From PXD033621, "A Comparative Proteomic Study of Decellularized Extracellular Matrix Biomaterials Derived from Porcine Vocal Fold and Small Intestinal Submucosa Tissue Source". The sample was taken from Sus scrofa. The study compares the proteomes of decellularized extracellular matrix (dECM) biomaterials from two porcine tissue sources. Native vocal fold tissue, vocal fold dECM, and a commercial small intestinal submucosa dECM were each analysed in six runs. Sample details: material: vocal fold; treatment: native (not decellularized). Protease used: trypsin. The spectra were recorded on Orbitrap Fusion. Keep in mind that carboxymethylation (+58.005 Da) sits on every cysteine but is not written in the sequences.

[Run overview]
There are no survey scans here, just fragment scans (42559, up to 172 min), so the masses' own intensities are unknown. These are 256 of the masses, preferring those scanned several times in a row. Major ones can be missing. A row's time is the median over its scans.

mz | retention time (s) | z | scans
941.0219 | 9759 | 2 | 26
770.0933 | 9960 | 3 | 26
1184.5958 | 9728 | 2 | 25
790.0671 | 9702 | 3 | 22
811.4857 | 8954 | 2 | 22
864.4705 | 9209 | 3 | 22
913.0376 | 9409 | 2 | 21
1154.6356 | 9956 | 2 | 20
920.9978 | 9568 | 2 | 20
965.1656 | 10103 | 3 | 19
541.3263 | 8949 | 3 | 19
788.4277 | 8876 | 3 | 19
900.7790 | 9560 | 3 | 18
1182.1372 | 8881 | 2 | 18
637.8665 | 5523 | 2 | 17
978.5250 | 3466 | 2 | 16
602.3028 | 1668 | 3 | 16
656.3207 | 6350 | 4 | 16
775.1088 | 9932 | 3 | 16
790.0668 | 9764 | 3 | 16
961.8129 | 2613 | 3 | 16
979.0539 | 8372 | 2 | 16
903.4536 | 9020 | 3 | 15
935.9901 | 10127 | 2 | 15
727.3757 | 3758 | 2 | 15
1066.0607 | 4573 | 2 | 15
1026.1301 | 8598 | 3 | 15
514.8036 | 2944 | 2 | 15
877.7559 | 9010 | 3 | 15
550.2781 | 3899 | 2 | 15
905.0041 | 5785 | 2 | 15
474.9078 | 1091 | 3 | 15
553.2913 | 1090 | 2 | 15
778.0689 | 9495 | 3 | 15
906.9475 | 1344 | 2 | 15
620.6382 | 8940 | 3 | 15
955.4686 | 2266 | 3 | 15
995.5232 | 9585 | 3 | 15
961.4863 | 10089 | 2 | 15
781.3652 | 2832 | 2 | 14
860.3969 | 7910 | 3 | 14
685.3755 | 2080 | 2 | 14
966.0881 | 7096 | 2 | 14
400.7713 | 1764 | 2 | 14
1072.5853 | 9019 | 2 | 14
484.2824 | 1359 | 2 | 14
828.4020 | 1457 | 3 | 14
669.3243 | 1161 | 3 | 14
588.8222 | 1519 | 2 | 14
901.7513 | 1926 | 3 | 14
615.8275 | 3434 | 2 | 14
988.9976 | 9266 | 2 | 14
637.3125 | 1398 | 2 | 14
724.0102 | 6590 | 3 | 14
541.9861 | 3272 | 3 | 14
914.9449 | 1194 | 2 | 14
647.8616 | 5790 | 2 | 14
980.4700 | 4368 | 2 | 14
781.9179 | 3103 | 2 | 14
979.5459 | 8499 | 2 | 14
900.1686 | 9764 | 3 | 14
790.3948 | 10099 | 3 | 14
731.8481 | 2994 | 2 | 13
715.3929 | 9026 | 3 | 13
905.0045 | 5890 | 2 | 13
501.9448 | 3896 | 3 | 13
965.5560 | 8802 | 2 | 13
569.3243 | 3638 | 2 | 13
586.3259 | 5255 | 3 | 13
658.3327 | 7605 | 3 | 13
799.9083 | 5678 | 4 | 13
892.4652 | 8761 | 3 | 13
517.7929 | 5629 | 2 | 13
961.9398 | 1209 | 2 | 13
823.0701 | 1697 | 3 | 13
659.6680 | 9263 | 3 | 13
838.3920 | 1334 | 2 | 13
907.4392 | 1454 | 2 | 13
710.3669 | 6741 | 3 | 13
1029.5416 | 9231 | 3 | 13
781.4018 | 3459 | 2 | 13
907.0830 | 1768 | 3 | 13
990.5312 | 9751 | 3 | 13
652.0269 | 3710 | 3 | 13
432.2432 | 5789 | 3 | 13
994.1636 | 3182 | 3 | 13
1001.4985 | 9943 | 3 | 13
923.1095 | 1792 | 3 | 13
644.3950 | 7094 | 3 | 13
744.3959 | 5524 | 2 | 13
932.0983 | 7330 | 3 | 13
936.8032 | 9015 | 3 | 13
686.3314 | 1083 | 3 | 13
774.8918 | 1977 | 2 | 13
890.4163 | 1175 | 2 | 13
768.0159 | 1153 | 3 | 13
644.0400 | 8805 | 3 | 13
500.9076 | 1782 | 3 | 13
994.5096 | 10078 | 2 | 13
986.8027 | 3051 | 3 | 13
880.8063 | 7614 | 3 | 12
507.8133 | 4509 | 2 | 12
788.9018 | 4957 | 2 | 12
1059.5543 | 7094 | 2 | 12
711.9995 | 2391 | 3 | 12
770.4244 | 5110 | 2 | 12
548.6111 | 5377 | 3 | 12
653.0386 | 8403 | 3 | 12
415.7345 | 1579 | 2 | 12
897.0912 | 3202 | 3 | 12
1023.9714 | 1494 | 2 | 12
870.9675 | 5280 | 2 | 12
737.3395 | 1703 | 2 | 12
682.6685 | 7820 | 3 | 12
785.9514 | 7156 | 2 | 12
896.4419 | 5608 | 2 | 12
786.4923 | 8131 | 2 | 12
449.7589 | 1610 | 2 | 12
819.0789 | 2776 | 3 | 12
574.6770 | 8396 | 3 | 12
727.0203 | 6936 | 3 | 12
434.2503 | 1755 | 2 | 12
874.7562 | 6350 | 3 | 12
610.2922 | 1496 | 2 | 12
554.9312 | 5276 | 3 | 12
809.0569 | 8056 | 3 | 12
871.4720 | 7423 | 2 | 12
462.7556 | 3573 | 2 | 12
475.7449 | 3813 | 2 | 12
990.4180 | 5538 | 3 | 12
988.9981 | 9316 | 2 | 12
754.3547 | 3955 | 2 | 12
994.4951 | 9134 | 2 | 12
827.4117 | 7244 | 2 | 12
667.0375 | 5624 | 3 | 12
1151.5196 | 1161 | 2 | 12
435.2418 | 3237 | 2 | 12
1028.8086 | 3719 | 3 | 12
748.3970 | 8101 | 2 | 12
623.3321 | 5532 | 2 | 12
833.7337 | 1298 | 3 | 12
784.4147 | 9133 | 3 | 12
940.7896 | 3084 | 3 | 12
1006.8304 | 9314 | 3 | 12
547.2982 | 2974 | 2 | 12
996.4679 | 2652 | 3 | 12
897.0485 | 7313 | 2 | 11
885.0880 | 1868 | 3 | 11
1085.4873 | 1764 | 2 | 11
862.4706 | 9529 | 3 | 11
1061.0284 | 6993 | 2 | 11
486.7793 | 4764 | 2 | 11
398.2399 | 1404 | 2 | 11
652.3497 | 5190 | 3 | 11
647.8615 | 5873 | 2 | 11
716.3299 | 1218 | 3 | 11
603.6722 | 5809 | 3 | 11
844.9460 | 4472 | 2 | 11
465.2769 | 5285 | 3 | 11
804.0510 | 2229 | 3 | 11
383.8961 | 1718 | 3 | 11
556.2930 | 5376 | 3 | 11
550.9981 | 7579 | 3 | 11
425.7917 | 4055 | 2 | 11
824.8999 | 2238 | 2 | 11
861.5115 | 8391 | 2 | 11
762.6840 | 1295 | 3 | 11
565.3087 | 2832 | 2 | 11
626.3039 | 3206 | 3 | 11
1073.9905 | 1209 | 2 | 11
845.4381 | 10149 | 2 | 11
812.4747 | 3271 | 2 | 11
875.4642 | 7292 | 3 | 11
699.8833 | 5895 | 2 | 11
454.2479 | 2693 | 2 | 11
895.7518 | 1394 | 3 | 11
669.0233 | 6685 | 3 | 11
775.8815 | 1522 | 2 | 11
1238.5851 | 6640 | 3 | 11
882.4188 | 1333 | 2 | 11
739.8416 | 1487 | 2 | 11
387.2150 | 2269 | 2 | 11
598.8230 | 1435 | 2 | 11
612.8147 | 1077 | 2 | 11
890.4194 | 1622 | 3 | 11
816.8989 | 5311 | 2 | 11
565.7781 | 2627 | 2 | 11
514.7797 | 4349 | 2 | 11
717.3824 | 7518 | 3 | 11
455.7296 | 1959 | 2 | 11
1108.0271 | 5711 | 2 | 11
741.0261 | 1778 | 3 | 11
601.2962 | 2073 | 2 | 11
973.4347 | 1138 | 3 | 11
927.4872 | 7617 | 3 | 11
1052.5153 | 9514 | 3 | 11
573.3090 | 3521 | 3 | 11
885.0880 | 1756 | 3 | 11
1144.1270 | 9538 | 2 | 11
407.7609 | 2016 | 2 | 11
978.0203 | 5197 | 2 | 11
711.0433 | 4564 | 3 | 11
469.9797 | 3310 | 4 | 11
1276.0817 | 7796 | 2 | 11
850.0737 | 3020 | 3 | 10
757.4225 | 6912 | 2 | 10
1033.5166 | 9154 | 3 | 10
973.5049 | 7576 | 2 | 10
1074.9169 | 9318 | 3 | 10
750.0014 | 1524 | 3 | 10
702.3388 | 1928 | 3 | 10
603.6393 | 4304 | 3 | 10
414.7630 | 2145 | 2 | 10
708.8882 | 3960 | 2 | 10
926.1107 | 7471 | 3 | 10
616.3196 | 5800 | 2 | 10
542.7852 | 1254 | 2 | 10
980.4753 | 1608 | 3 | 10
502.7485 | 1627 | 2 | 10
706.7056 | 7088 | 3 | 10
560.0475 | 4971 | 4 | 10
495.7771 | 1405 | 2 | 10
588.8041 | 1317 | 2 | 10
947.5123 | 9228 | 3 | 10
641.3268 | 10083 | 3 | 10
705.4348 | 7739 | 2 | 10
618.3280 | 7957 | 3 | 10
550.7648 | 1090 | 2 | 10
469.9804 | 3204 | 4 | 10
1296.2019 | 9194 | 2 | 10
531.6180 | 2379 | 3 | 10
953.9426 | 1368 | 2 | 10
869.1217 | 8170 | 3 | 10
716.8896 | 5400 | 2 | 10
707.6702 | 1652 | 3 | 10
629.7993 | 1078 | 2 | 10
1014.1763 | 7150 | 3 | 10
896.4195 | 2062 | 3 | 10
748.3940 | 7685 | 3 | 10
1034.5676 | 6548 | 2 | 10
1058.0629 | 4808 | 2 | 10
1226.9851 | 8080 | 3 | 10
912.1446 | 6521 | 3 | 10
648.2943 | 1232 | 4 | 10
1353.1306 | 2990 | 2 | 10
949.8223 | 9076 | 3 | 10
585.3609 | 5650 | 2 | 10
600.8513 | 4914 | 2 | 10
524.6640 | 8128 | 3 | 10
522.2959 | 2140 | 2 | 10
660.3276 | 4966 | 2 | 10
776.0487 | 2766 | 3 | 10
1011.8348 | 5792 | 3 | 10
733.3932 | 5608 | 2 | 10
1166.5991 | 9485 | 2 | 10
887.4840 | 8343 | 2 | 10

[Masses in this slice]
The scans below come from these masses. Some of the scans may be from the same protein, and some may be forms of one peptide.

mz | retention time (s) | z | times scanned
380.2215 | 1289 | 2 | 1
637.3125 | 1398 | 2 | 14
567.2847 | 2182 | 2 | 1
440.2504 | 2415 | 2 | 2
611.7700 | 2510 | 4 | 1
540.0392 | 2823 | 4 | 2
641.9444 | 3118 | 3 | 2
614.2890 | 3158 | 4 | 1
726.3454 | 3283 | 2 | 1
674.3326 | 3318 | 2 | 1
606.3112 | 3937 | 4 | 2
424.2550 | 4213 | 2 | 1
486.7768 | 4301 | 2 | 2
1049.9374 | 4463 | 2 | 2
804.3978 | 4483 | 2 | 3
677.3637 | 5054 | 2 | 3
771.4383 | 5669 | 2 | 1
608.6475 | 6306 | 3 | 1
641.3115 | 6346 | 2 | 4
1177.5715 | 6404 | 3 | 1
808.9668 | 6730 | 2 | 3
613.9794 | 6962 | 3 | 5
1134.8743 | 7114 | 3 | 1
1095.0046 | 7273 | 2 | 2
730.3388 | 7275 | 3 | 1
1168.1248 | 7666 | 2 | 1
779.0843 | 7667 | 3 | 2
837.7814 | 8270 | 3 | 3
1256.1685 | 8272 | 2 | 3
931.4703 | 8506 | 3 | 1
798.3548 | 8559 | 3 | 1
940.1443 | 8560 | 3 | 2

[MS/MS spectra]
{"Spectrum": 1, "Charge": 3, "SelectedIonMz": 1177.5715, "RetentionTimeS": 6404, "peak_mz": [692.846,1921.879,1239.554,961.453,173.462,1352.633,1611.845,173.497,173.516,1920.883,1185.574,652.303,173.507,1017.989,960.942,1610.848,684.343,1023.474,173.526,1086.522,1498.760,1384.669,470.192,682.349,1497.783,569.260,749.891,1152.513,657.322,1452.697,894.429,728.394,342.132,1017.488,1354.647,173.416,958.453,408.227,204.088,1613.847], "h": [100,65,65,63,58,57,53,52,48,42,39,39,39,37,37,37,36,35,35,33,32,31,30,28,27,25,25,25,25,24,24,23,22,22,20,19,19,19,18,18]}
Putative IDs:
  KAGTQELDDQVQAILPDEQVLSEEEIDENFK	99%
Source protein: Calpain-1 catalytic subunit (CAPN1, P35750)
Peak identities: [(408.23, "y3"), (652.30, "y5"), (894.43, "y7"), (1023.47, "y8"), (1152.51, "y9"), (1239.55, "y10"), (1352.63, "y11"), (1920.88, "y16"), (960.94, "y16^2+"), (1017.49, "y17^2+"), (728.39, "b7"), (958.45, "b9"), (1086.52, "b10"), (1185.57, "b11"), (657.32, "b12^2+"), (1384.67, "b13"), (692.85, "b13^2+"), (1497.78, "b14"), (1610.85, "b15"), (684.34, "b13-NH3^2+"), (342.13, "internal PDE"), (470.19, "internal PDEQ"), (569.26, "internal PDEQV"), (682.35, "internal PDEQVL"), (1017.99, "y17^2+ isotope"), (1611.85, "b15 isotope"), (1921.88, "y16 isotope")]

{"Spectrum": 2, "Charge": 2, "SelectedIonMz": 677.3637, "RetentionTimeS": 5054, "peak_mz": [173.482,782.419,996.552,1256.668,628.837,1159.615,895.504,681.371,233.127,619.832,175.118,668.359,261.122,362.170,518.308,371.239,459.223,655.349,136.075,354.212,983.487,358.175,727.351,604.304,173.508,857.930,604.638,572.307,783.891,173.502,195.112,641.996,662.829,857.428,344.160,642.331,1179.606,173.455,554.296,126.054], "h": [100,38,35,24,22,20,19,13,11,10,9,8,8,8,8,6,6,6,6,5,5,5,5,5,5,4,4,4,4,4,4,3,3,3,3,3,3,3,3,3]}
Putative IDs:
  PPYTITYFPVR	99%
Source protein: Glutathione S-transferase P (GSTP1, P80031)
Peak identities: [(175.12, "y1"), (371.24, "y3"), (518.31, "y4"), (681.37, "y5"), (782.42, "y6"), (895.50, "y7"), (996.55, "y8"), (1159.62, "y9"), (1256.67, "y10"), (628.84, "y10^2+"), (195.11, "b2"), (358.18, "b3"), (459.22, "b4"), (572.31, "b5"), (983.49, "b8"), (1179.61, "b10"), (354.21, "y3-NH3"), (619.83, "y10-H2O^2+"), (554.30, "b5-H2O"), (655.35, "b6-H2O"), (668.36, "p-H2O^2+"), (233.13, "internal PY-CO"), (261.12, "internal PY"), (344.16, "internal PYT-H2O"), (362.17, "internal PYT"), (136.08, "imm(Y)")]

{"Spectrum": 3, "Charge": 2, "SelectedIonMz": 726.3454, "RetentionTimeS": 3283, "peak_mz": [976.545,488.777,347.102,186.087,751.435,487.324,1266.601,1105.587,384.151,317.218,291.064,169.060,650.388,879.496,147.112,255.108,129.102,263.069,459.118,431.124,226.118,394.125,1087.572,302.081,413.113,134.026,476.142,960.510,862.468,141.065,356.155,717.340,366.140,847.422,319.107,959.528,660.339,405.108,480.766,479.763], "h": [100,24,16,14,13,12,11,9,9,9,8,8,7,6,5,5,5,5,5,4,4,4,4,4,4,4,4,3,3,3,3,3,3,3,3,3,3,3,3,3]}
Putative IDs:
  ANCEPQTYGIGLK	99%
Source protein: Electron transfer flavoprotein-ubiquinone oxidoreductase, mitochondrial (ETFDH, P55931)
Peak identities: [(147.11, "y1"), (317.22, "y3"), (487.32, "y5"), (650.39, "y6"), (751.44, "y7"), (879.50, "y8"), (976.55, "y9"), (488.78, "y9^2+"), (1105.59, "y10"), (1266.60, "y11"), (186.09, "b2"), (347.10, "b3"), (476.14, "b4"), (129.10, "y1-H2O"), (862.47, "y8-NH3"), (1087.57, "y10-H2O"), (169.06, "b2-NH3"), (459.12, "b4-NH3"), (319.11, "a3"), (717.34, "p-H2O^2+"), (226.12, "internal PQ"), (263.07, "internal CE-CO"), (291.06, "internal CE"), (405.11, "internal NCE"), (660.34, "internal PQTYGI")]

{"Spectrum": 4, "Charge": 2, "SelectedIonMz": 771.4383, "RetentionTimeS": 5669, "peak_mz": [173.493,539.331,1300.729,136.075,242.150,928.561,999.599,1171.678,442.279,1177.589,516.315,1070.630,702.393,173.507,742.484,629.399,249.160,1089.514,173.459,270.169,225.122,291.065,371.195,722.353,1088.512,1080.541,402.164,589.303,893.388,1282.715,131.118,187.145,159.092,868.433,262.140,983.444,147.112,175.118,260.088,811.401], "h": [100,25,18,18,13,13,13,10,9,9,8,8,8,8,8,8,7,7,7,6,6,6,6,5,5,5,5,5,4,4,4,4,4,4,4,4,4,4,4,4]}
Putative IDs:
  LQETAAWLLLQQK	99%
Source protein: C4a anaphylatoxin (A0A8D1JAI8)
Peak identities: [(147.11, "y1"), (516.32, "y4"), (629.40, "y5"), (742.48, "y6"), (928.56, "y7"), (999.60, "y8"), (1070.63, "y9"), (1171.68, "y10"), (1300.73, "y11"), (242.15, "b2"), (371.20, "b3"), (1282.72, "y11-H2O"), (225.12, "b2-NH3"), (159.09, "imm(W)")]

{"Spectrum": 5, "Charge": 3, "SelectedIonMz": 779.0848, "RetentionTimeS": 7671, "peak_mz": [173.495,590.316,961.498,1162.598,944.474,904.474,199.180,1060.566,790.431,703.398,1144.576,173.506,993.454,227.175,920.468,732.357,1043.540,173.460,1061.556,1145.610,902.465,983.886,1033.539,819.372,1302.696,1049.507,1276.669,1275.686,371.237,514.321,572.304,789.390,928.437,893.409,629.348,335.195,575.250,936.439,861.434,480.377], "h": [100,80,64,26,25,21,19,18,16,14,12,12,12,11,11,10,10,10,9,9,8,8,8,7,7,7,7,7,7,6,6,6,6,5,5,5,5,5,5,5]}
Putative IDs:
  ILTSVDQYLELVGNSLPGTTSK	99%
Source protein: Protein Niban 2 (A0A480IMC0)
Peak identities: [(335.20, "y3"), (590.32, "y6"), (703.40, "y7"), (790.43, "y8"), (904.47, "y9"), (961.50, "y10"), (1060.57, "y11"), (1302.70, "y13"), (227.18, "b2"), (514.32, "b5"), (629.35, "b6"), (920.47, "b8"), (1162.60, "b10"), (1275.69, "b11"), (572.30, "y6-H2O"), (944.47, "y10-NH3"), (1043.54, "y11-NH3"), (902.47, "b8-H2O"), (1144.58, "b10-H2O"), (199.18, "a2")]

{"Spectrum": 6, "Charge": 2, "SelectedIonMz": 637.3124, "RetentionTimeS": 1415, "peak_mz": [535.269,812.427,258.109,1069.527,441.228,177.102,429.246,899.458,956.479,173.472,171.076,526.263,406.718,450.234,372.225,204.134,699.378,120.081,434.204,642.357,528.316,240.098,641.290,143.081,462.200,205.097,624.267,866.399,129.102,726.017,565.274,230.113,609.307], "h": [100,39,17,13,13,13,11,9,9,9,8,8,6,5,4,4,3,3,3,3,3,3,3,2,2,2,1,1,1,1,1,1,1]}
Putative IDs: none found

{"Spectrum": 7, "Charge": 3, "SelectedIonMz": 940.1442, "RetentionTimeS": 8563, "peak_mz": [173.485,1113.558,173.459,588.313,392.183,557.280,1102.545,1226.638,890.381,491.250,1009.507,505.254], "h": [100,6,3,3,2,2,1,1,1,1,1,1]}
Putative IDs:
  EVYVPSSIFQDDLVIPDIAEPGTWK	60%
  anything else	40%
Source protein: C4a anaphylatoxin (A0A8D1JAI8), if the peptide is right
Peak identities: [(1113.56, "y10"), (557.28, "y10^2+"), (1226.64, "y11"), (392.18, "b3"), (491.25, "b4"), (588.31, "b5")]

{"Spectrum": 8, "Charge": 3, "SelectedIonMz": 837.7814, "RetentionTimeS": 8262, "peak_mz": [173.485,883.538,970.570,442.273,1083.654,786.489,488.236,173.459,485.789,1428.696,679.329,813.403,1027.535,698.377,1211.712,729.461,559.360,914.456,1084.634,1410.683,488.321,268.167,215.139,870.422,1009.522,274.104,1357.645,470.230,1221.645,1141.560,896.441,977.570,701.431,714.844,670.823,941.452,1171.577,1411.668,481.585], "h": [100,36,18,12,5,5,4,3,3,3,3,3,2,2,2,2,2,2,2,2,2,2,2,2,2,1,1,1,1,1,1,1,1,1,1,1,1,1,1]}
Putative IDs:
  LTASDPLDTLGSEGALSPGGLASLLR	99%
Source protein: C4a anaphylatoxin (A0A8D1JAI8)
Peak identities: [(488.32, "y4"), (559.36, "y5"), (729.46, "y7"), (786.49, "y8"), (883.54, "y9"), (442.27, "y9^2+"), (970.57, "y10"), (485.79, "y10^2+"), (1083.65, "y11"), (1211.71, "y13"), (215.14, "b2"), (488.24, "b5"), (698.38, "b7"), (813.40, "b8"), (914.46, "b9"), (1027.54, "b10"), (1171.58, "b12"), (1357.65, "b14"), (1428.70, "b15"), (268.17, "b3-H2O"), (470.23, "b5-H2O"), (896.44, "b9-H2O"), (1009.52, "b10-H2O"), (1410.68, "b15-H2O"), (274.10, "internal ASD")]

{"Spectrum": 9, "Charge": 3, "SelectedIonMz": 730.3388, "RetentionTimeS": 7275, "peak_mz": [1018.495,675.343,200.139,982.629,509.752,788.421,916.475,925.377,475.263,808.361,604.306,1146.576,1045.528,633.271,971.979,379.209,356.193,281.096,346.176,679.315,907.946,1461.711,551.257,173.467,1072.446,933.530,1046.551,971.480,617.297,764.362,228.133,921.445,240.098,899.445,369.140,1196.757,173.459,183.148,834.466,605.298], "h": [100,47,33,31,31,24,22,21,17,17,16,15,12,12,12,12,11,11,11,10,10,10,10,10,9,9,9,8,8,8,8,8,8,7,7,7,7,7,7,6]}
Putative IDs:
  FCPAGVYEFVPLEQGDGFR	99%
Source protein: Electron transfer flavoprotein-ubiquinone oxidoreductase, mitochondrial (ETFDH, P55931)
Peak identities: [(379.21, "y3"), (551.26, "y5"), (679.32, "y6"), (808.36, "y7"), (921.45, "y8"), (1018.50, "y9"), (509.75, "y9^2+"), (633.27, "b6"), (925.38, "b8"), (1072.45, "b9"), (281.10, "a2"), (228.13, "internal AGV"), (617.30, "internal PAGVYE")]

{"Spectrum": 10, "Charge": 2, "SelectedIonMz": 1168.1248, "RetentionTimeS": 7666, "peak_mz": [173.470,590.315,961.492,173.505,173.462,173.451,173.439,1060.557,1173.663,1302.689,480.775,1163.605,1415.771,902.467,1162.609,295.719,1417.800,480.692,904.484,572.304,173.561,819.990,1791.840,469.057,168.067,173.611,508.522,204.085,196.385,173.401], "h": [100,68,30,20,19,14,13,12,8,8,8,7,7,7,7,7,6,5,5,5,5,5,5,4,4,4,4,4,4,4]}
Same neutral mass as scan 5, in a different charge state and at about the same time. The peaks in common include scan 5's b10, y6, y9, y10, y11 and y13.
Putative IDs:
  ILTSVDQYLELVGNSLPGTTSK	90%
Source protein: Protein Niban 2 (A0A480IMC0)
Peak identities: [(590.32, "y6"), (904.48, "y9"), (961.49, "y10"), (1060.56, "y11"), (1173.66, "y12"), (1302.69, "y13"), (1415.77, "y14"), (1162.61, "b10"), (572.30, "y6-H2O"), (902.47, "b8-H2O"), (1163.61, "b10 isotope")]

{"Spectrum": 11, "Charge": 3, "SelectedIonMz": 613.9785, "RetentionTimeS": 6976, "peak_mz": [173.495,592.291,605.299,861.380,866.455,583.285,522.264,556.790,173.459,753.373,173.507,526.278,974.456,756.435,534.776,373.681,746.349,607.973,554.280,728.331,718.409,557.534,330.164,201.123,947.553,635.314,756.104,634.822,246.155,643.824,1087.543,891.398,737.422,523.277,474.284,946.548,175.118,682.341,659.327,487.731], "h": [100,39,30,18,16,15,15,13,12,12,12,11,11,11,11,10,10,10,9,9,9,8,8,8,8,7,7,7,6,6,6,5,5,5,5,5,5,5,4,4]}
Putative IDs:
  CP(ox)TQFPLILWHPSAR	20%
  CPTQFP(ox)LILWHPSAR	20%
  anything else	60%
Source protein: Protein Niban 2 (A0A480IMC0), if the peptide is right
Peak identities under the best match: [(175.12, "y1"), (246.16, "y2"), (753.37, "y6"), (866.46, "y7"), (861.38, "b7"), (974.46, "b8"), (1087.54, "b9"), (607.97, "p-H2O^3+")]

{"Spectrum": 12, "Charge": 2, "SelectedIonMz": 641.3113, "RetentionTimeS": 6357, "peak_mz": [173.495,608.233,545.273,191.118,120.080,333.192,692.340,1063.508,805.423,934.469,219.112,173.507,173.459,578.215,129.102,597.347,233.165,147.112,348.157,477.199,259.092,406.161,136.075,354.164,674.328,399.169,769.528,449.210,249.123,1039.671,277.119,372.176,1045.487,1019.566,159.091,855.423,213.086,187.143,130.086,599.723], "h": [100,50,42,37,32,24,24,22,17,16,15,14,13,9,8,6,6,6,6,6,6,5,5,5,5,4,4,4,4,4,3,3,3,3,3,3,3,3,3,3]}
Putative IDs:
  AFEELFPDWK	99%
Source protein: Electron transfer flavoprotein-ubiquinone oxidoreductase, mitochondrial (ETFDH, P55931)
Peak identities: [(147.11, "y1"), (333.19, "y2"), (545.27, "y4"), (692.34, "y5"), (805.42, "y6"), (934.47, "y7"), (1063.51, "y8"), (219.11, "b2"), (348.16, "b3"), (477.20, "b4"), (129.10, "y1-H2O"), (130.09, "y1-NH3"), (674.33, "y5-H2O"), (1045.49, "y8-H2O"), (191.12, "a2"), (213.09, "internal PD"), (249.12, "internal FE-CO"), (259.09, "internal EE"), (277.12, "internal FE"), (354.16, "internal EEL-H2O"), (372.18, "internal EEL"), (399.17, "internal PDW"), (406.16, "internal FEE"), (120.08, "imm(F)"), (159.09, "imm(W)")]

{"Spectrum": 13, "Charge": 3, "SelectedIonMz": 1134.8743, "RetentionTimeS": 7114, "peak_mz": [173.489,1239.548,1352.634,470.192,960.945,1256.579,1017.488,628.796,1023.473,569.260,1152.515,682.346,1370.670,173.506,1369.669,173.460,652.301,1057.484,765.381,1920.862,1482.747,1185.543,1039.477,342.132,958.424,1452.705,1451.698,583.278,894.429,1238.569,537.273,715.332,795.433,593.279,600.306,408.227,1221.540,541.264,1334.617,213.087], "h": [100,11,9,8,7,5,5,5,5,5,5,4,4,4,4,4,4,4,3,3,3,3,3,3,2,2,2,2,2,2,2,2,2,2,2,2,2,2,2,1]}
Compared with scan 1, this peptide measures about 128.09 Da lighter. The peaks in common include scan 1's y7, y8, y9, y10, y11, y16, y16^2+ and y17^2+. Moved by the same mass: scan 1's b7 to 600.31 (b6 here), b10 to 958.42 (b9 here), b11 to 1057.48 (b10 here), b13 to 1256.58 (b12 here), b14 to 1369.67 (b13 here).
Putative IDs:
  AGTQELDDQVQAILPDEQVLSEEEIDENFK	99%
Source protein: Calpain-1 catalytic subunit (CAPN1, P35750)
Peak identities: [(408.23, "y3"), (537.27, "y4"), (652.30, "y5"), (765.38, "y6"), (894.43, "y7"), (1023.47, "y8"), (1152.52, "y9"), (1239.55, "y10"), (1352.63, "y11"), (1451.70, "y12"), (1920.86, "y16"), (960.95, "y16^2+"), (1017.49, "y17^2+"), (600.31, "b6"), (715.33, "b7"), (958.42, "b9"), (1057.48, "b10"), (1185.54, "b11"), (1256.58, "b12"), (1369.67, "b13"), (1482.75, "b14"), (1221.54, "y10-H2O"), (1334.62, "y11-H2O"), (470.19, "b5-NH3"), (583.28, "b6-NH3"), (1039.48, "b10-H2O"), (1238.57, "b12-H2O"), (213.09, "internal PD"), (342.13, "internal PDE"), (569.26, "internal PDEQV"), (682.35, "internal PDEQVL"), (1370.67, "b13 isotope"), (1452.71, "y12 isotope")]

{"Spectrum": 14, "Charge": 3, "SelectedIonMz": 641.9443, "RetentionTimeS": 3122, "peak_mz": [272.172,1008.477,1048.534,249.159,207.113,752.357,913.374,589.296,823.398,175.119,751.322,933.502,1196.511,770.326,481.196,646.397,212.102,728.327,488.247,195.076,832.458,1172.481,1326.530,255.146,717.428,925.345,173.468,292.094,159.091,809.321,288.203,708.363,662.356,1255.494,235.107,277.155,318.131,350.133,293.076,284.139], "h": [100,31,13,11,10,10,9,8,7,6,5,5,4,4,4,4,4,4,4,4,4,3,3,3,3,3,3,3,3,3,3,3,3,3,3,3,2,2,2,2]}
Putative IDs:
  NPDADKSPWCYTTDPR	99%
Source protein: Plasminogen (PLG, P06867)
Peak identities: [(175.12, "y1"), (272.17, "y2"), (488.25, "y4"), (589.30, "y5"), (752.36, "y6"), (913.37, "y7"), (1196.51, "y9"), (212.10, "b2"), (728.33, "b7"), (1172.48, "b10"), (255.15, "y2-NH3"), (195.08, "b2-NH3"), (284.14, "internal PW"), (318.13, "internal TTD"), (481.20, "internal YTTD"), (159.09, "imm(W)")]

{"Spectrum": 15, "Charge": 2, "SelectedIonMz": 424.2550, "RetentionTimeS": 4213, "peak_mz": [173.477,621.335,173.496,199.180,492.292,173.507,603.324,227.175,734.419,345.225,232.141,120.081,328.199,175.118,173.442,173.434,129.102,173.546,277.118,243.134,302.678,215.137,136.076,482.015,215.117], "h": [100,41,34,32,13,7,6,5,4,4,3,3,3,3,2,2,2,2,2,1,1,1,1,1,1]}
Putative IDs:
  LIEFLGR	99%
Source protein: Sulfotransferase (SULT1E1, A0A8D1IJ68)
Peak identities: [(175.12, "y1"), (232.14, "y2"), (345.23, "y3"), (492.29, "y4"), (621.34, "y5"), (734.42, "y6"), (227.18, "b2"), (215.12, "y2-NH3"), (328.20, "y3-NH3"), (603.32, "y5-H2O"), (199.18, "a2"), (215.14, "internal IE-CO"), (243.13, "internal IE"), (277.12, "internal EF"), (120.08, "imm(F)")]

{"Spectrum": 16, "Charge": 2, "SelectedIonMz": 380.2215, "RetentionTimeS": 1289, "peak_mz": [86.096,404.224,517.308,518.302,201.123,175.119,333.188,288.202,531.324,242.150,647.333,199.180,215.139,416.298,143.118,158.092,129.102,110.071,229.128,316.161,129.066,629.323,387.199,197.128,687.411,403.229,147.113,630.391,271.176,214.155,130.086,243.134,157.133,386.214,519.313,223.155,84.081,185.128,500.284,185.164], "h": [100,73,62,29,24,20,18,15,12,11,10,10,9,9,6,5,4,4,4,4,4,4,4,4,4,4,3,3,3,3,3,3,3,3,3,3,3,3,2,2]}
Putative IDs:
  ELLSAAR	65%
  ELLASAR	5%
  anything else	30%
Source protein: rRNA methyltransferase 1, mitochondrial (MRM1, A0A8D1G2R7), if the peptide is right
Peak identities under the best match: [(175.12, "y1"), (404.22, "y4"), (517.31, "y5"), (630.39, "y6"), (243.13, "b2"), (158.09, "y1-NH3"), (229.13, "y2-NH3"), (386.21, "y4-H2O"), (387.20, "y4-NH3"), (500.28, "y5-NH3"), (215.14, "a2"), (201.12, "internal LS"), (86.10, "imm(L/I)")]

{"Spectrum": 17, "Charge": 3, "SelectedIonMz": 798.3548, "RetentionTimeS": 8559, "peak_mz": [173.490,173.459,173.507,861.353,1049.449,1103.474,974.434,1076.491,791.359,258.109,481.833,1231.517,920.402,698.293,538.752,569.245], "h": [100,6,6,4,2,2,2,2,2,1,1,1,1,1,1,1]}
Putative IDs:
  YQQELEEEIQELYENFCK	90%
Source protein: Atlastin GTPase 3 (ATL3, A0A8D1IXN4)
Peak identities: [(569.25, "y4"), (698.29, "y5"), (861.35, "y6"), (974.43, "y7"), (1103.47, "y8"), (1231.52, "y9"), (791.36, "b6"), (920.40, "b7"), (1049.45, "b8")]

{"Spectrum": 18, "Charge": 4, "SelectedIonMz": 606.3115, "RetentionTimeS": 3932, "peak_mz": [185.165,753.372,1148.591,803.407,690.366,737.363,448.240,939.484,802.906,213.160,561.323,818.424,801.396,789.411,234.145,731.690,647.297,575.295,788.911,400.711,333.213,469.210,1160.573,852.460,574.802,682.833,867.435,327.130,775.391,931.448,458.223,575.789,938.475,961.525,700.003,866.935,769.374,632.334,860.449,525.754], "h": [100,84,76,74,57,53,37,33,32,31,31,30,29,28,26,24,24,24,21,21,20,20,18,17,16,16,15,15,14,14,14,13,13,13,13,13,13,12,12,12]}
Putative IDs:
  VILGAHEEYHLGEGVQEIDVSK	90%
Source protein: Plasminogen (PLG, P06867)
Peak identities: [(234.15, "y2"), (333.21, "y3"), (448.24, "y4"), (561.32, "y5"), (690.37, "y6"), (818.42, "y7"), (1160.57, "y11"), (737.36, "y20^3+"), (213.16, "b2"), (753.37, "b14^2+"), (802.91, "b15^2+"), (866.94, "b16^2+"), (931.45, "b17^2+"), (801.40, "y7-NH3"), (400.71, "y7-H2O^2+"), (185.17, "a2"), (867.44, "b16^2+ isotope")]

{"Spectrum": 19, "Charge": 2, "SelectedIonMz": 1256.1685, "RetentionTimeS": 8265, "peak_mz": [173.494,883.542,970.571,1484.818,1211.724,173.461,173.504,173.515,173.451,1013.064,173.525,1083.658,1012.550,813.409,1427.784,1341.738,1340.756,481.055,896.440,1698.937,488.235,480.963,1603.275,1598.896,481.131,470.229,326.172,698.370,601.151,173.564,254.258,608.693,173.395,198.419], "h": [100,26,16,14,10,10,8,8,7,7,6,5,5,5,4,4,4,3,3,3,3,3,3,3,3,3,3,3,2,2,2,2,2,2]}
The same neutral mass as scan 8, in a different charge state and at about the same time. Recurring here: that scan's b5, b7, b8, y9, y10, y11 and y13.
Putative IDs:
  LTASDPLDTLGSEGALSPGGLASLLR	90%
Source protein: C4a anaphylatoxin (A0A8D1JAI8)
Peak identities: [(883.54, "y9"), (970.57, "y10"), (1083.66, "y11"), (1211.72, "y13"), (1340.76, "y14"), (1427.78, "y15"), (1484.82, "y16"), (1698.94, "y18"), (1012.55, "y21^2+"), (488.24, "b5"), (698.37, "b7"), (813.41, "b8"), (470.23, "b5-H2O"), (896.44, "b9-H2O"), (326.17, "internal DPL")]

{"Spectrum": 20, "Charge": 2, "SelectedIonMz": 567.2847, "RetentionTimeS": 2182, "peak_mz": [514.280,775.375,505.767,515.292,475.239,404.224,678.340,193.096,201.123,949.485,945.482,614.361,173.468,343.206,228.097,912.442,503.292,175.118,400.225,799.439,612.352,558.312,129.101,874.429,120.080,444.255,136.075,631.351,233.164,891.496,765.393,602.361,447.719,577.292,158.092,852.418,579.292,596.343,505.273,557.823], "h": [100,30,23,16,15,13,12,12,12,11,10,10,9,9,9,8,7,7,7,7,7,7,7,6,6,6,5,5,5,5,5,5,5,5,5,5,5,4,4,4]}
Putative IDs:
  STGLCVATPAR	99%
Source protein: C4a anaphylatoxin (A0A8D1JAI8)
Peak identities: [(175.12, "y1"), (343.21, "y3"), (444.26, "y4"), (515.29, "y5"), (614.36, "y6"), (775.38, "y7"), (945.48, "y9"), (158.09, "y1-NH3"), (228.10, "b3-H2O")]

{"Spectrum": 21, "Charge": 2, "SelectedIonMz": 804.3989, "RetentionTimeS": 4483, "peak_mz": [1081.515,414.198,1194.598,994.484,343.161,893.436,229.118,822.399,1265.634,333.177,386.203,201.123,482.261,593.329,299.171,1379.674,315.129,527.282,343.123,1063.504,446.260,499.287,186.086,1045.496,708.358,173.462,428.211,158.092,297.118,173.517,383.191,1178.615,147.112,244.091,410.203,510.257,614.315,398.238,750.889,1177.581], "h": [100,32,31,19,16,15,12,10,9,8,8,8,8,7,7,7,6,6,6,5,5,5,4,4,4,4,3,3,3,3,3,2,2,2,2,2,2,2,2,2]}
Putative IDs:
  VENAISTANDFLGEK	99%
Source protein: C4a anaphylatoxin (A0A8D1JAI8)
Peak identities: [(147.11, "y1"), (333.18, "y3"), (446.26, "y4"), (593.33, "y5"), (708.36, "y6"), (822.40, "y7"), (893.44, "y8"), (994.48, "y9"), (1081.52, "y10"), (1194.60, "y11"), (1265.63, "y12"), (1379.67, "y13"), (229.12, "b2"), (343.16, "b3"), (414.20, "b4"), (527.28, "b5"), (614.32, "b6"), (1063.50, "y10-H2O"), (1177.58, "y11-NH3"), (510.26, "b5-NH3"), (201.12, "a2"), (386.20, "a4"), (499.29, "a5"), (158.09, "internal NA-CO"), (186.09, "internal NA"), (244.09, "internal EN"), (297.12, "internal ENA-H2O"), (299.17, "internal NAI"), (315.13, "internal ENA"), (428.21, "internal ENAI")]

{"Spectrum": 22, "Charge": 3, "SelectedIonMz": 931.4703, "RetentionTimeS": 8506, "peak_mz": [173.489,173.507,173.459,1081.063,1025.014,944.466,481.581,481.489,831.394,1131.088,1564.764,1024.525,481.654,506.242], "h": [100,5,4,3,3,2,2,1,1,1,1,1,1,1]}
Putative IDs:
  STQDTVIALDALSAYWILSHTTEEK	90%
Source protein: C4a anaphylatoxin (A0A8D1JAI8)
Peak identities: [(506.24, "y4"), (831.39, "y7"), (944.47, "y8"), (1564.76, "y13"), (1024.53, "y18^2+"), (1081.06, "y19^2+")]

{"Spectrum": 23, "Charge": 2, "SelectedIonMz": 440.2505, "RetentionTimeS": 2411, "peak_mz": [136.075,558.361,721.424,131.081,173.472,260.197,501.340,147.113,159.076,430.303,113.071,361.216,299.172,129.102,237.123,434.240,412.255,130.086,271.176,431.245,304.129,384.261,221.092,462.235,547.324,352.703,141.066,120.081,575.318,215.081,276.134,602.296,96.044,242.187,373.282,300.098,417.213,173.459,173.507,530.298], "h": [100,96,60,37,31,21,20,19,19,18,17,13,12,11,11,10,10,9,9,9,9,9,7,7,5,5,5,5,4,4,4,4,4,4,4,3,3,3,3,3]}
Putative IDs:
  GTYGAGLLK	99%
Source protein: Plasminogen (PLG, P06867)
Peak identities: [(147.11, "y1"), (260.20, "y2"), (373.28, "y3"), (430.30, "y4"), (501.34, "y5"), (558.36, "y6"), (721.42, "y7"), (361.22, "y7^2+"), (159.08, "b2"), (129.10, "y1-H2O"), (130.09, "y1-NH3"), (242.19, "y2-H2O"), (352.70, "y7-NH3^2+"), (141.07, "b2-H2O"), (304.13, "b3-H2O"), (602.30, "b7-H2O"), (131.08, "a2"), (431.25, "p-H2O^2+"), (221.09, "internal YG"), (299.17, "internal GAGL"), (136.08, "imm(Y)")]

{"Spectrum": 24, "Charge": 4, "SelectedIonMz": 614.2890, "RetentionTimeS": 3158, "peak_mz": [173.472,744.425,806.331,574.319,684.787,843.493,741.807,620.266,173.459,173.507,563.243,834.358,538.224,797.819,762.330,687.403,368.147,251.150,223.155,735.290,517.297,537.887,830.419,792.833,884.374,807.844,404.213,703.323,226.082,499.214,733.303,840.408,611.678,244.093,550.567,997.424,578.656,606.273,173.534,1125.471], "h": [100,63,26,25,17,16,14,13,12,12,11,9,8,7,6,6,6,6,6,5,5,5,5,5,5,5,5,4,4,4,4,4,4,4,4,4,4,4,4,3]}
Putative IDs:
  HIDCAHVYQNENEVGLGLQEK	99%
Source protein: Aldo-keto reductase family 1 member B1 (AKR1B1, P80276)
Peak identities: [(404.21, "y3"), (517.30, "y4"), (574.32, "y5"), (687.40, "y6"), (744.43, "y7"), (843.49, "y8"), (251.15, "b2"), (735.29, "b6"), (368.15, "b6^2+"), (834.36, "b7"), (997.42, "b8"), (499.21, "b8^2+"), (1125.47, "b9"), (563.24, "b9^2+"), (620.27, "b10^2+"), (684.79, "b11^2+"), (741.81, "b12^2+"), (806.33, "b13^2+"), (537.89, "b13^3+"), (884.37, "b15^2+"), (733.30, "b12-NH3^2+"), (797.82, "b13-NH3^2+"), (223.16, "a2"), (226.08, "internal NE-H2O"), (244.09, "internal NE"), (538.22, "b13^3+ isotope")]

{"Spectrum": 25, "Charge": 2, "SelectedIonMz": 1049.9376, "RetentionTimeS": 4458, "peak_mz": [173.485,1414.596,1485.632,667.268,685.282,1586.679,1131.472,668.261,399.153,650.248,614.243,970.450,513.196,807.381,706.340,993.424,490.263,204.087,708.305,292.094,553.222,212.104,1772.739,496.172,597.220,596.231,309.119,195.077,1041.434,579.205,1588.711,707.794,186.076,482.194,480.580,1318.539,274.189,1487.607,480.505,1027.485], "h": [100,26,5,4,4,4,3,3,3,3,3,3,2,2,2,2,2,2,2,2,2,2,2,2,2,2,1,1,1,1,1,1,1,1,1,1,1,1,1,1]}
Putative IDs:
  NPDGETAPWCYTTDSEVR	99%
Source protein: Plasminogen (PLG, P06867)
Peak identities: [(274.19, "y2"), (490.26, "y4"), (706.34, "y6"), (807.38, "y7"), (970.45, "y8"), (1131.47, "y9"), (1414.60, "y11"), (707.79, "y11^2+"), (1485.63, "y12"), (1586.68, "y13"), (1772.74, "y15"), (212.10, "b2"), (513.20, "b5"), (614.24, "b6"), (685.28, "b7"), (195.08, "b2-NH3"), (309.12, "b3-H2O"), (496.17, "b5-NH3"), (596.23, "b6-H2O"), (597.22, "b6-NH3"), (667.27, "b7-H2O"), (668.26, "b7-NH3"), (1041.43, "p-NH3^2+"), (399.15, "internal PDGE")]

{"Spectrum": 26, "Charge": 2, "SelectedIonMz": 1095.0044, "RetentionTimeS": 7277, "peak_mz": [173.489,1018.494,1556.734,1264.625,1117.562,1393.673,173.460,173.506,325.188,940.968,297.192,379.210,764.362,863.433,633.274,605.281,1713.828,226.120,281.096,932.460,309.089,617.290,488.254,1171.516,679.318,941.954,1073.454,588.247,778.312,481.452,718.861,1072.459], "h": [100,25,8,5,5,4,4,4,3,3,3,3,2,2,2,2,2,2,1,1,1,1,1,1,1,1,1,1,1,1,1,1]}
Same neutral mass as scan 9, in a different charge state and at about the same time. Recurring here: scan 9's b6, b9, y3, y6 and y9.
Putative IDs:
  FCPAGVYEFVPLEQGDGFR	90%
Source protein: Electron transfer flavoprotein-ubiquinone oxidoreductase, mitochondrial (ETFDH, P55931)
Peak identities: [(379.21, "y3"), (679.32, "y6"), (1018.49, "y9"), (1117.56, "y10"), (1264.63, "y11"), (1393.67, "y12"), (1556.73, "y13"), (940.97, "y17^2+"), (309.09, "b2"), (633.27, "b6"), (1072.46, "b9"), (1171.52, "b10"), (932.46, "y17-NH3^2+"), (778.31, "b7-H2O"), (281.10, "a2"), (226.12, "internal PAG"), (325.19, "internal PAGV"), (488.25, "internal PAGVY"), (617.29, "internal PAGVYE"), (1073.45, "b9 isotope")]

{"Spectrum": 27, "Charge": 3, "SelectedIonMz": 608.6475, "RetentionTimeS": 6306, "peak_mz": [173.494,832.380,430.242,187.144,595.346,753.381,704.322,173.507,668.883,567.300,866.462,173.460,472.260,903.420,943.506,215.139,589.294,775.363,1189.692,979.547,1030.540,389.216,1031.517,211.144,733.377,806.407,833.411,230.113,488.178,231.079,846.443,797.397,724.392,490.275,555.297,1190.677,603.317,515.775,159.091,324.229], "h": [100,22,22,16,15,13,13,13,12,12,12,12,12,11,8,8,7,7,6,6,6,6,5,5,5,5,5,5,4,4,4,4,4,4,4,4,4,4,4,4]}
Putative IDs:
  CPTQFPLILWHPSAR	99%
Source protein: Protein Niban 2 (A0A480IMC0)
Peak identities: [(430.24, "y4"), (567.30, "y5"), (753.38, "y6"), (866.46, "y7"), (979.55, "y8"), (490.28, "y8^2+"), (1189.69, "y10"), (595.35, "y10^2+"), (668.88, "y11^2+"), (488.18, "b4"), (724.39, "y12-NH3^2+"), (231.08, "a2"), (324.23, "internal PLI"), (159.09, "imm(W)")]
Probable co-eluting peptide: TLAFLFTGAAGADAEAGGGK, charge 3, m/z 608.98; its peaks: b2 215.14, y5 389.22, y7 589.29, y8 704.32, y9 775.36, y10 832.38, y11 903.42

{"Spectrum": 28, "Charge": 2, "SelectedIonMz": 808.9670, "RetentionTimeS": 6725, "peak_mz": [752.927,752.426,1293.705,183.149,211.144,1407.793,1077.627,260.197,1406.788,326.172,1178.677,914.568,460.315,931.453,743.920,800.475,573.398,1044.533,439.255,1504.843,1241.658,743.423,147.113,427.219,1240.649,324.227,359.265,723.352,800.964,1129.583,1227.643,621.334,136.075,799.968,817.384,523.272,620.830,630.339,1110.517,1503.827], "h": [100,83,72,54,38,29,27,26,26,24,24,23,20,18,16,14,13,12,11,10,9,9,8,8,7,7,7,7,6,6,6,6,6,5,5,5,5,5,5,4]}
Putative IDs:
  IPIDTYNNILTVLK	99%
Source protein: Vacuolar protein sorting-associated protein 35 (A0A480X4F2)
Peak identities: [(147.11, "y1"), (260.20, "y2"), (359.27, "y3"), (460.32, "y4"), (573.40, "y5"), (914.57, "y8"), (1077.63, "y9"), (1178.68, "y10"), (1293.71, "y11"), (1406.79, "y12"), (1503.83, "y13"), (752.43, "y13^2+"), (211.14, "b2"), (324.23, "b3"), (439.26, "b4"), (931.45, "b8"), (1044.53, "b9"), (743.42, "y13-H2O^2+"), (1240.65, "b11-H2O"), (183.15, "a2"), (799.97, "p-H2O^2+"), (326.17, "internal PID"), (427.22, "internal PIDT"), (136.08, "imm(Y)"), (743.92, "y13-H2O^2+ isotope"), (752.93, "y13^2+ isotope"), (1241.66, "b11-H2O isotope"), (1407.79, "y12 isotope")]

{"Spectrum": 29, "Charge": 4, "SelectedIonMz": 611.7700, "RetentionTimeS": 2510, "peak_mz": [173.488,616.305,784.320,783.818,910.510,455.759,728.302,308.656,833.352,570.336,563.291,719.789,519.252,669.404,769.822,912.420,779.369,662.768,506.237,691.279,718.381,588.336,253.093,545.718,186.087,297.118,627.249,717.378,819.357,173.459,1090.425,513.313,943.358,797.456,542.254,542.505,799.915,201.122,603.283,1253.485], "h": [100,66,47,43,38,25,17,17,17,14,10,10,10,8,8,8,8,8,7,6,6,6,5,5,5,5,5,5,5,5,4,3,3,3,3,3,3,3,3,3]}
Putative IDs:
  TREEECHFYAGGQVYPGEASR	99%
Source protein: thioredoxin-dependent peroxiredoxin (A0A480QSA7)
Peak identities: [(519.25, "y5"), (616.31, "y6"), (308.66, "y6^2+"), (779.37, "y7"), (943.36, "b7"), (1090.43, "b8"), (545.72, "b8^2+"), (1253.49, "b9"), (627.25, "b9^2+"), (662.77, "b10^2+"), (691.28, "b11^2+"), (719.79, "b12^2+"), (783.82, "b13^2+"), (833.35, "b14^2+"), (186.09, "internal GQ"), (784.32, "b13^2+ isotope")]

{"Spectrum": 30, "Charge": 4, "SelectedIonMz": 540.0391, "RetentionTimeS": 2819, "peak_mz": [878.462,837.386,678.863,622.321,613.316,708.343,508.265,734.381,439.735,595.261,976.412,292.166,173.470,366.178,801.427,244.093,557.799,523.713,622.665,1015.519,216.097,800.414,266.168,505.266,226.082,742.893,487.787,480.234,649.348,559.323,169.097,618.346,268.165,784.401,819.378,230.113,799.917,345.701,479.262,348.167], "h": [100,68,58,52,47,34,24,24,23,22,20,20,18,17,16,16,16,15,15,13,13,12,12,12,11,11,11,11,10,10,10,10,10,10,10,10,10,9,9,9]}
Putative IDs:
  YKPAVNQIEVHPYLTQEK	99%
Source protein: Aldo-keto reductase family 1 member B1 (AKR1B1, P80276)
Peak identities: [(505.27, "y4"), (618.35, "y5"), (878.46, "y7"), (439.74, "y7^2+"), (1015.52, "y8"), (508.27, "y8^2+"), (557.80, "y9^2+"), (622.32, "y10^2+"), (678.86, "y11^2+"), (742.89, "y12^2+"), (799.92, "y13^2+"), (622.67, "y16^3+"), (292.17, "b2"), (559.32, "b5"), (801.43, "b7"), (613.32, "y10-H2O^2+"), (734.38, "y12-NH3^2+"), (784.40, "b7-NH3"), (169.10, "internal PA"), (230.11, "internal TQ"), (268.17, "internal PAV"), (348.17, "internal EVH-H2O"), (366.18, "internal EVH"), (479.26, "internal IEVH"), (800.41, "y13^2+ isotope")]
Probable co-eluting peptide: NEELDAMMK, charge 2, m/z 540.74; its peaks: b2 244.09, y4 480.23, y5 595.26, y6 708.34, y7 837.39

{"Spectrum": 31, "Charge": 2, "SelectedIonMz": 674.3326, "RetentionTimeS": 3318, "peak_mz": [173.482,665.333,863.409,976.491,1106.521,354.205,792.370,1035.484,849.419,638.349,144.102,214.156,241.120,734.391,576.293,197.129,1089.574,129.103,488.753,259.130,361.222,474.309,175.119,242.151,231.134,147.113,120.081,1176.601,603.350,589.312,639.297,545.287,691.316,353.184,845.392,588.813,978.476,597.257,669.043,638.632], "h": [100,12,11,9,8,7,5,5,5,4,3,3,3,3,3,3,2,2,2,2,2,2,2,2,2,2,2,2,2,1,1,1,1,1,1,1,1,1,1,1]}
Putative IDs:
  QLAGEDMEISVR	99%
Source protein: Calpain-1 catalytic subunit (CAPN1, P35750)
Peak identities: [(175.12, "y1"), (361.22, "y3"), (474.31, "y4"), (603.35, "y5"), (734.39, "y6"), (849.42, "y7"), (1035.48, "y9"), (1106.52, "y10"), (242.15, "b2"), (353.18, "b4-NH3"), (597.26, "b6-NH3"), (214.16, "a2"), (665.33, "p-H2O^2+")]

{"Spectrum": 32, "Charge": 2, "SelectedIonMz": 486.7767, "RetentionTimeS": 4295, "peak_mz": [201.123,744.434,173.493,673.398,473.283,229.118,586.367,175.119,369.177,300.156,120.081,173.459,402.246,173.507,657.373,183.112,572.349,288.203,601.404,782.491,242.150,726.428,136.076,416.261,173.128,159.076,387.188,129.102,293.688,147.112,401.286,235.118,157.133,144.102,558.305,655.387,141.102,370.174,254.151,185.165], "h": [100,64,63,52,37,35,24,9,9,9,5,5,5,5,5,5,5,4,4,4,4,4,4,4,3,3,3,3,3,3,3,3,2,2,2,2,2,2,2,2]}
Putative IDs:
  DLASIANLR	99%
Source protein: Thrombospondin-1 (THBS1, A0A8D1EM25)
Peak identities: [(175.12, "y1"), (288.20, "y2"), (402.25, "y3"), (473.28, "y4"), (586.37, "y5"), (293.69, "y5^2+"), (673.40, "y6"), (744.43, "y7"), (229.12, "b2"), (300.16, "b3"), (387.19, "b4"), (655.39, "y6-H2O"), (726.43, "y7-H2O"), (369.18, "b4-H2O"), (201.12, "a2"), (159.08, "internal AS")]

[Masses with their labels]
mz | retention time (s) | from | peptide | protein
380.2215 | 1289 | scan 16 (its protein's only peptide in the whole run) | ELLSAAR (uncertain) | MRM1, if the peptide is right (rests on one peptide)
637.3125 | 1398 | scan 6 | unlabelled | -
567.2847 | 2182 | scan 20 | STGLCVATPAR | C4a anaphylatoxin (A0A8D1JAI8)
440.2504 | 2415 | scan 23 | GTYGAGLLK | PLG
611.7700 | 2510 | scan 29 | TREEECHFYAGGQVYPGEASR | thioredoxin-dependent peroxiredoxin (A0A480QSA7)
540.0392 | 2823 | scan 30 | YKPAVNQIEVHPYLTQEK | AKR1B1
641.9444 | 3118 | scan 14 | NPDADKSPWCYTTDPR | PLG
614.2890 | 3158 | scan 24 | HIDCAHVYQNENEVGLGLQEK | AKR1B1
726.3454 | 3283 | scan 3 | ANCEPQTYGIGLK | ETFDH
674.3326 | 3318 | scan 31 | QLAGEDMEISVR | CAPN1
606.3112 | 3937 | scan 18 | VILGAHEEYHLGEGVQEIDVSK | PLG
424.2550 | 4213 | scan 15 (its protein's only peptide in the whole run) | LIEFLGR | SULT1E1 (rests on one peptide)
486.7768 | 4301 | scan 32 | DLASIANLR | THBS1
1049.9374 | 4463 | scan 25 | NPDGETAPWCYTTDSEVR | PLG
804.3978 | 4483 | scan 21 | VENAISTANDFLGEK | C4a anaphylatoxin (A0A8D1JAI8)
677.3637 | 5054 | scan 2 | PPYTITYFPVR | GSTP1
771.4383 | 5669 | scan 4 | LQETAAWLLLQQK | C4a anaphylatoxin (A0A8D1JAI8)
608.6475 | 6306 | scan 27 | CPTQFPLILWHPSAR | Protein Niban 2 (A0A480IMC0)
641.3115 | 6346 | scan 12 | AFEELFPDWK | ETFDH
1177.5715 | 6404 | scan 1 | KAGTQELDDQVQAILPDEQVLSEEEIDENFK | CAPN1
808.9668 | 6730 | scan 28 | IPIDTYNNILTVLK | Vacuolar protein sorting-associated protein 35 (A0A480X4F2)
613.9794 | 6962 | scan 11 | CP(ox)TQFPLILWHPSAR (only a guess) | Protein Niban 2 (A0A480IMC0), if the peptide is right
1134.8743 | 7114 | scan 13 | AGTQELDDQVQAILPDEQVLSEEEIDENFK | CAPN1
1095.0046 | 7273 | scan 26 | FCPAGVYEFVPLEQGDGFR | ETFDH
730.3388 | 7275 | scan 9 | FCPAGVYEFVPLEQGDGFR | ETFDH
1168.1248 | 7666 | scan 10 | ILTSVDQYLELVGNSLPGTTSK | Protein Niban 2 (A0A480IMC0)
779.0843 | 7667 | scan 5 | ILTSVDQYLELVGNSLPGTTSK | Protein Niban 2 (A0A480IMC0)
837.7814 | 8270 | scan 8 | LTASDPLDTLGSEGALSPGGLASLLR | C4a anaphylatoxin (A0A8D1JAI8)
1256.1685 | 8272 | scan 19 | LTASDPLDTLGSEGALSPGGLASLLR | C4a anaphylatoxin (A0A8D1JAI8)
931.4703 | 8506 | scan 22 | STQDTVIALDALSAYWILSHTTEEK | C4a anaphylatoxin (A0A8D1JAI8)
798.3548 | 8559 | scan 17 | YQQELEEEIQELYENFCK | ATL3
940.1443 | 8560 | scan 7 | EVYVPSSIFQDDLVIPDIAEPGTWK (uncertain) | C4a anaphylatoxin (A0A8D1JAI8), if the peptide is right

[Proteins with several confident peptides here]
- Scans 1, 13 and 31: 3 peptides of Calpain-1 catalytic subunit (CAPN1, P35750). These scans cover residues 518-548 and 553-564 of its 714 residues.
- Scans 3, 9, 12 and 26: 3 peptides of Electron transfer flavoprotein-ubiquinone oxidoreductase, mitochondrial (ETFDH, P55931). These scans cover residues 123-132, 264-276 and 560-578 of its 617 residues.
- Scans 4, 8, 19, 20, 21 and 22: 5 peptides of C4a anaphylatoxin (A0A8D1JAI8). These scans cover residues 814-824, 978-1003, 1098-1110, 1165-1179 and 1298-1322 of its 1791 residues. Scan 7 may belong here too.
- Scans 5, 10 and 27: 2 peptides of Protein Niban 2 (A0A480IMC0). These scans cover residues 124-145 and 154-168 of its 747 residues. Scan 11 may belong here too.
- Scans 14, 18, 23 and 25: 4 peptides of Plasminogen (PLG, P06867). These scans cover residues 326-343, 428-443, 634-655 and 708-716 of its 809 residues.
- Scans 24 and 30: 2 peptides of Aldo-keto reductase family 1 member B1 (AKR1B1, P80276). These scans cover residues 42-62 and 178-195 of its 316 residues.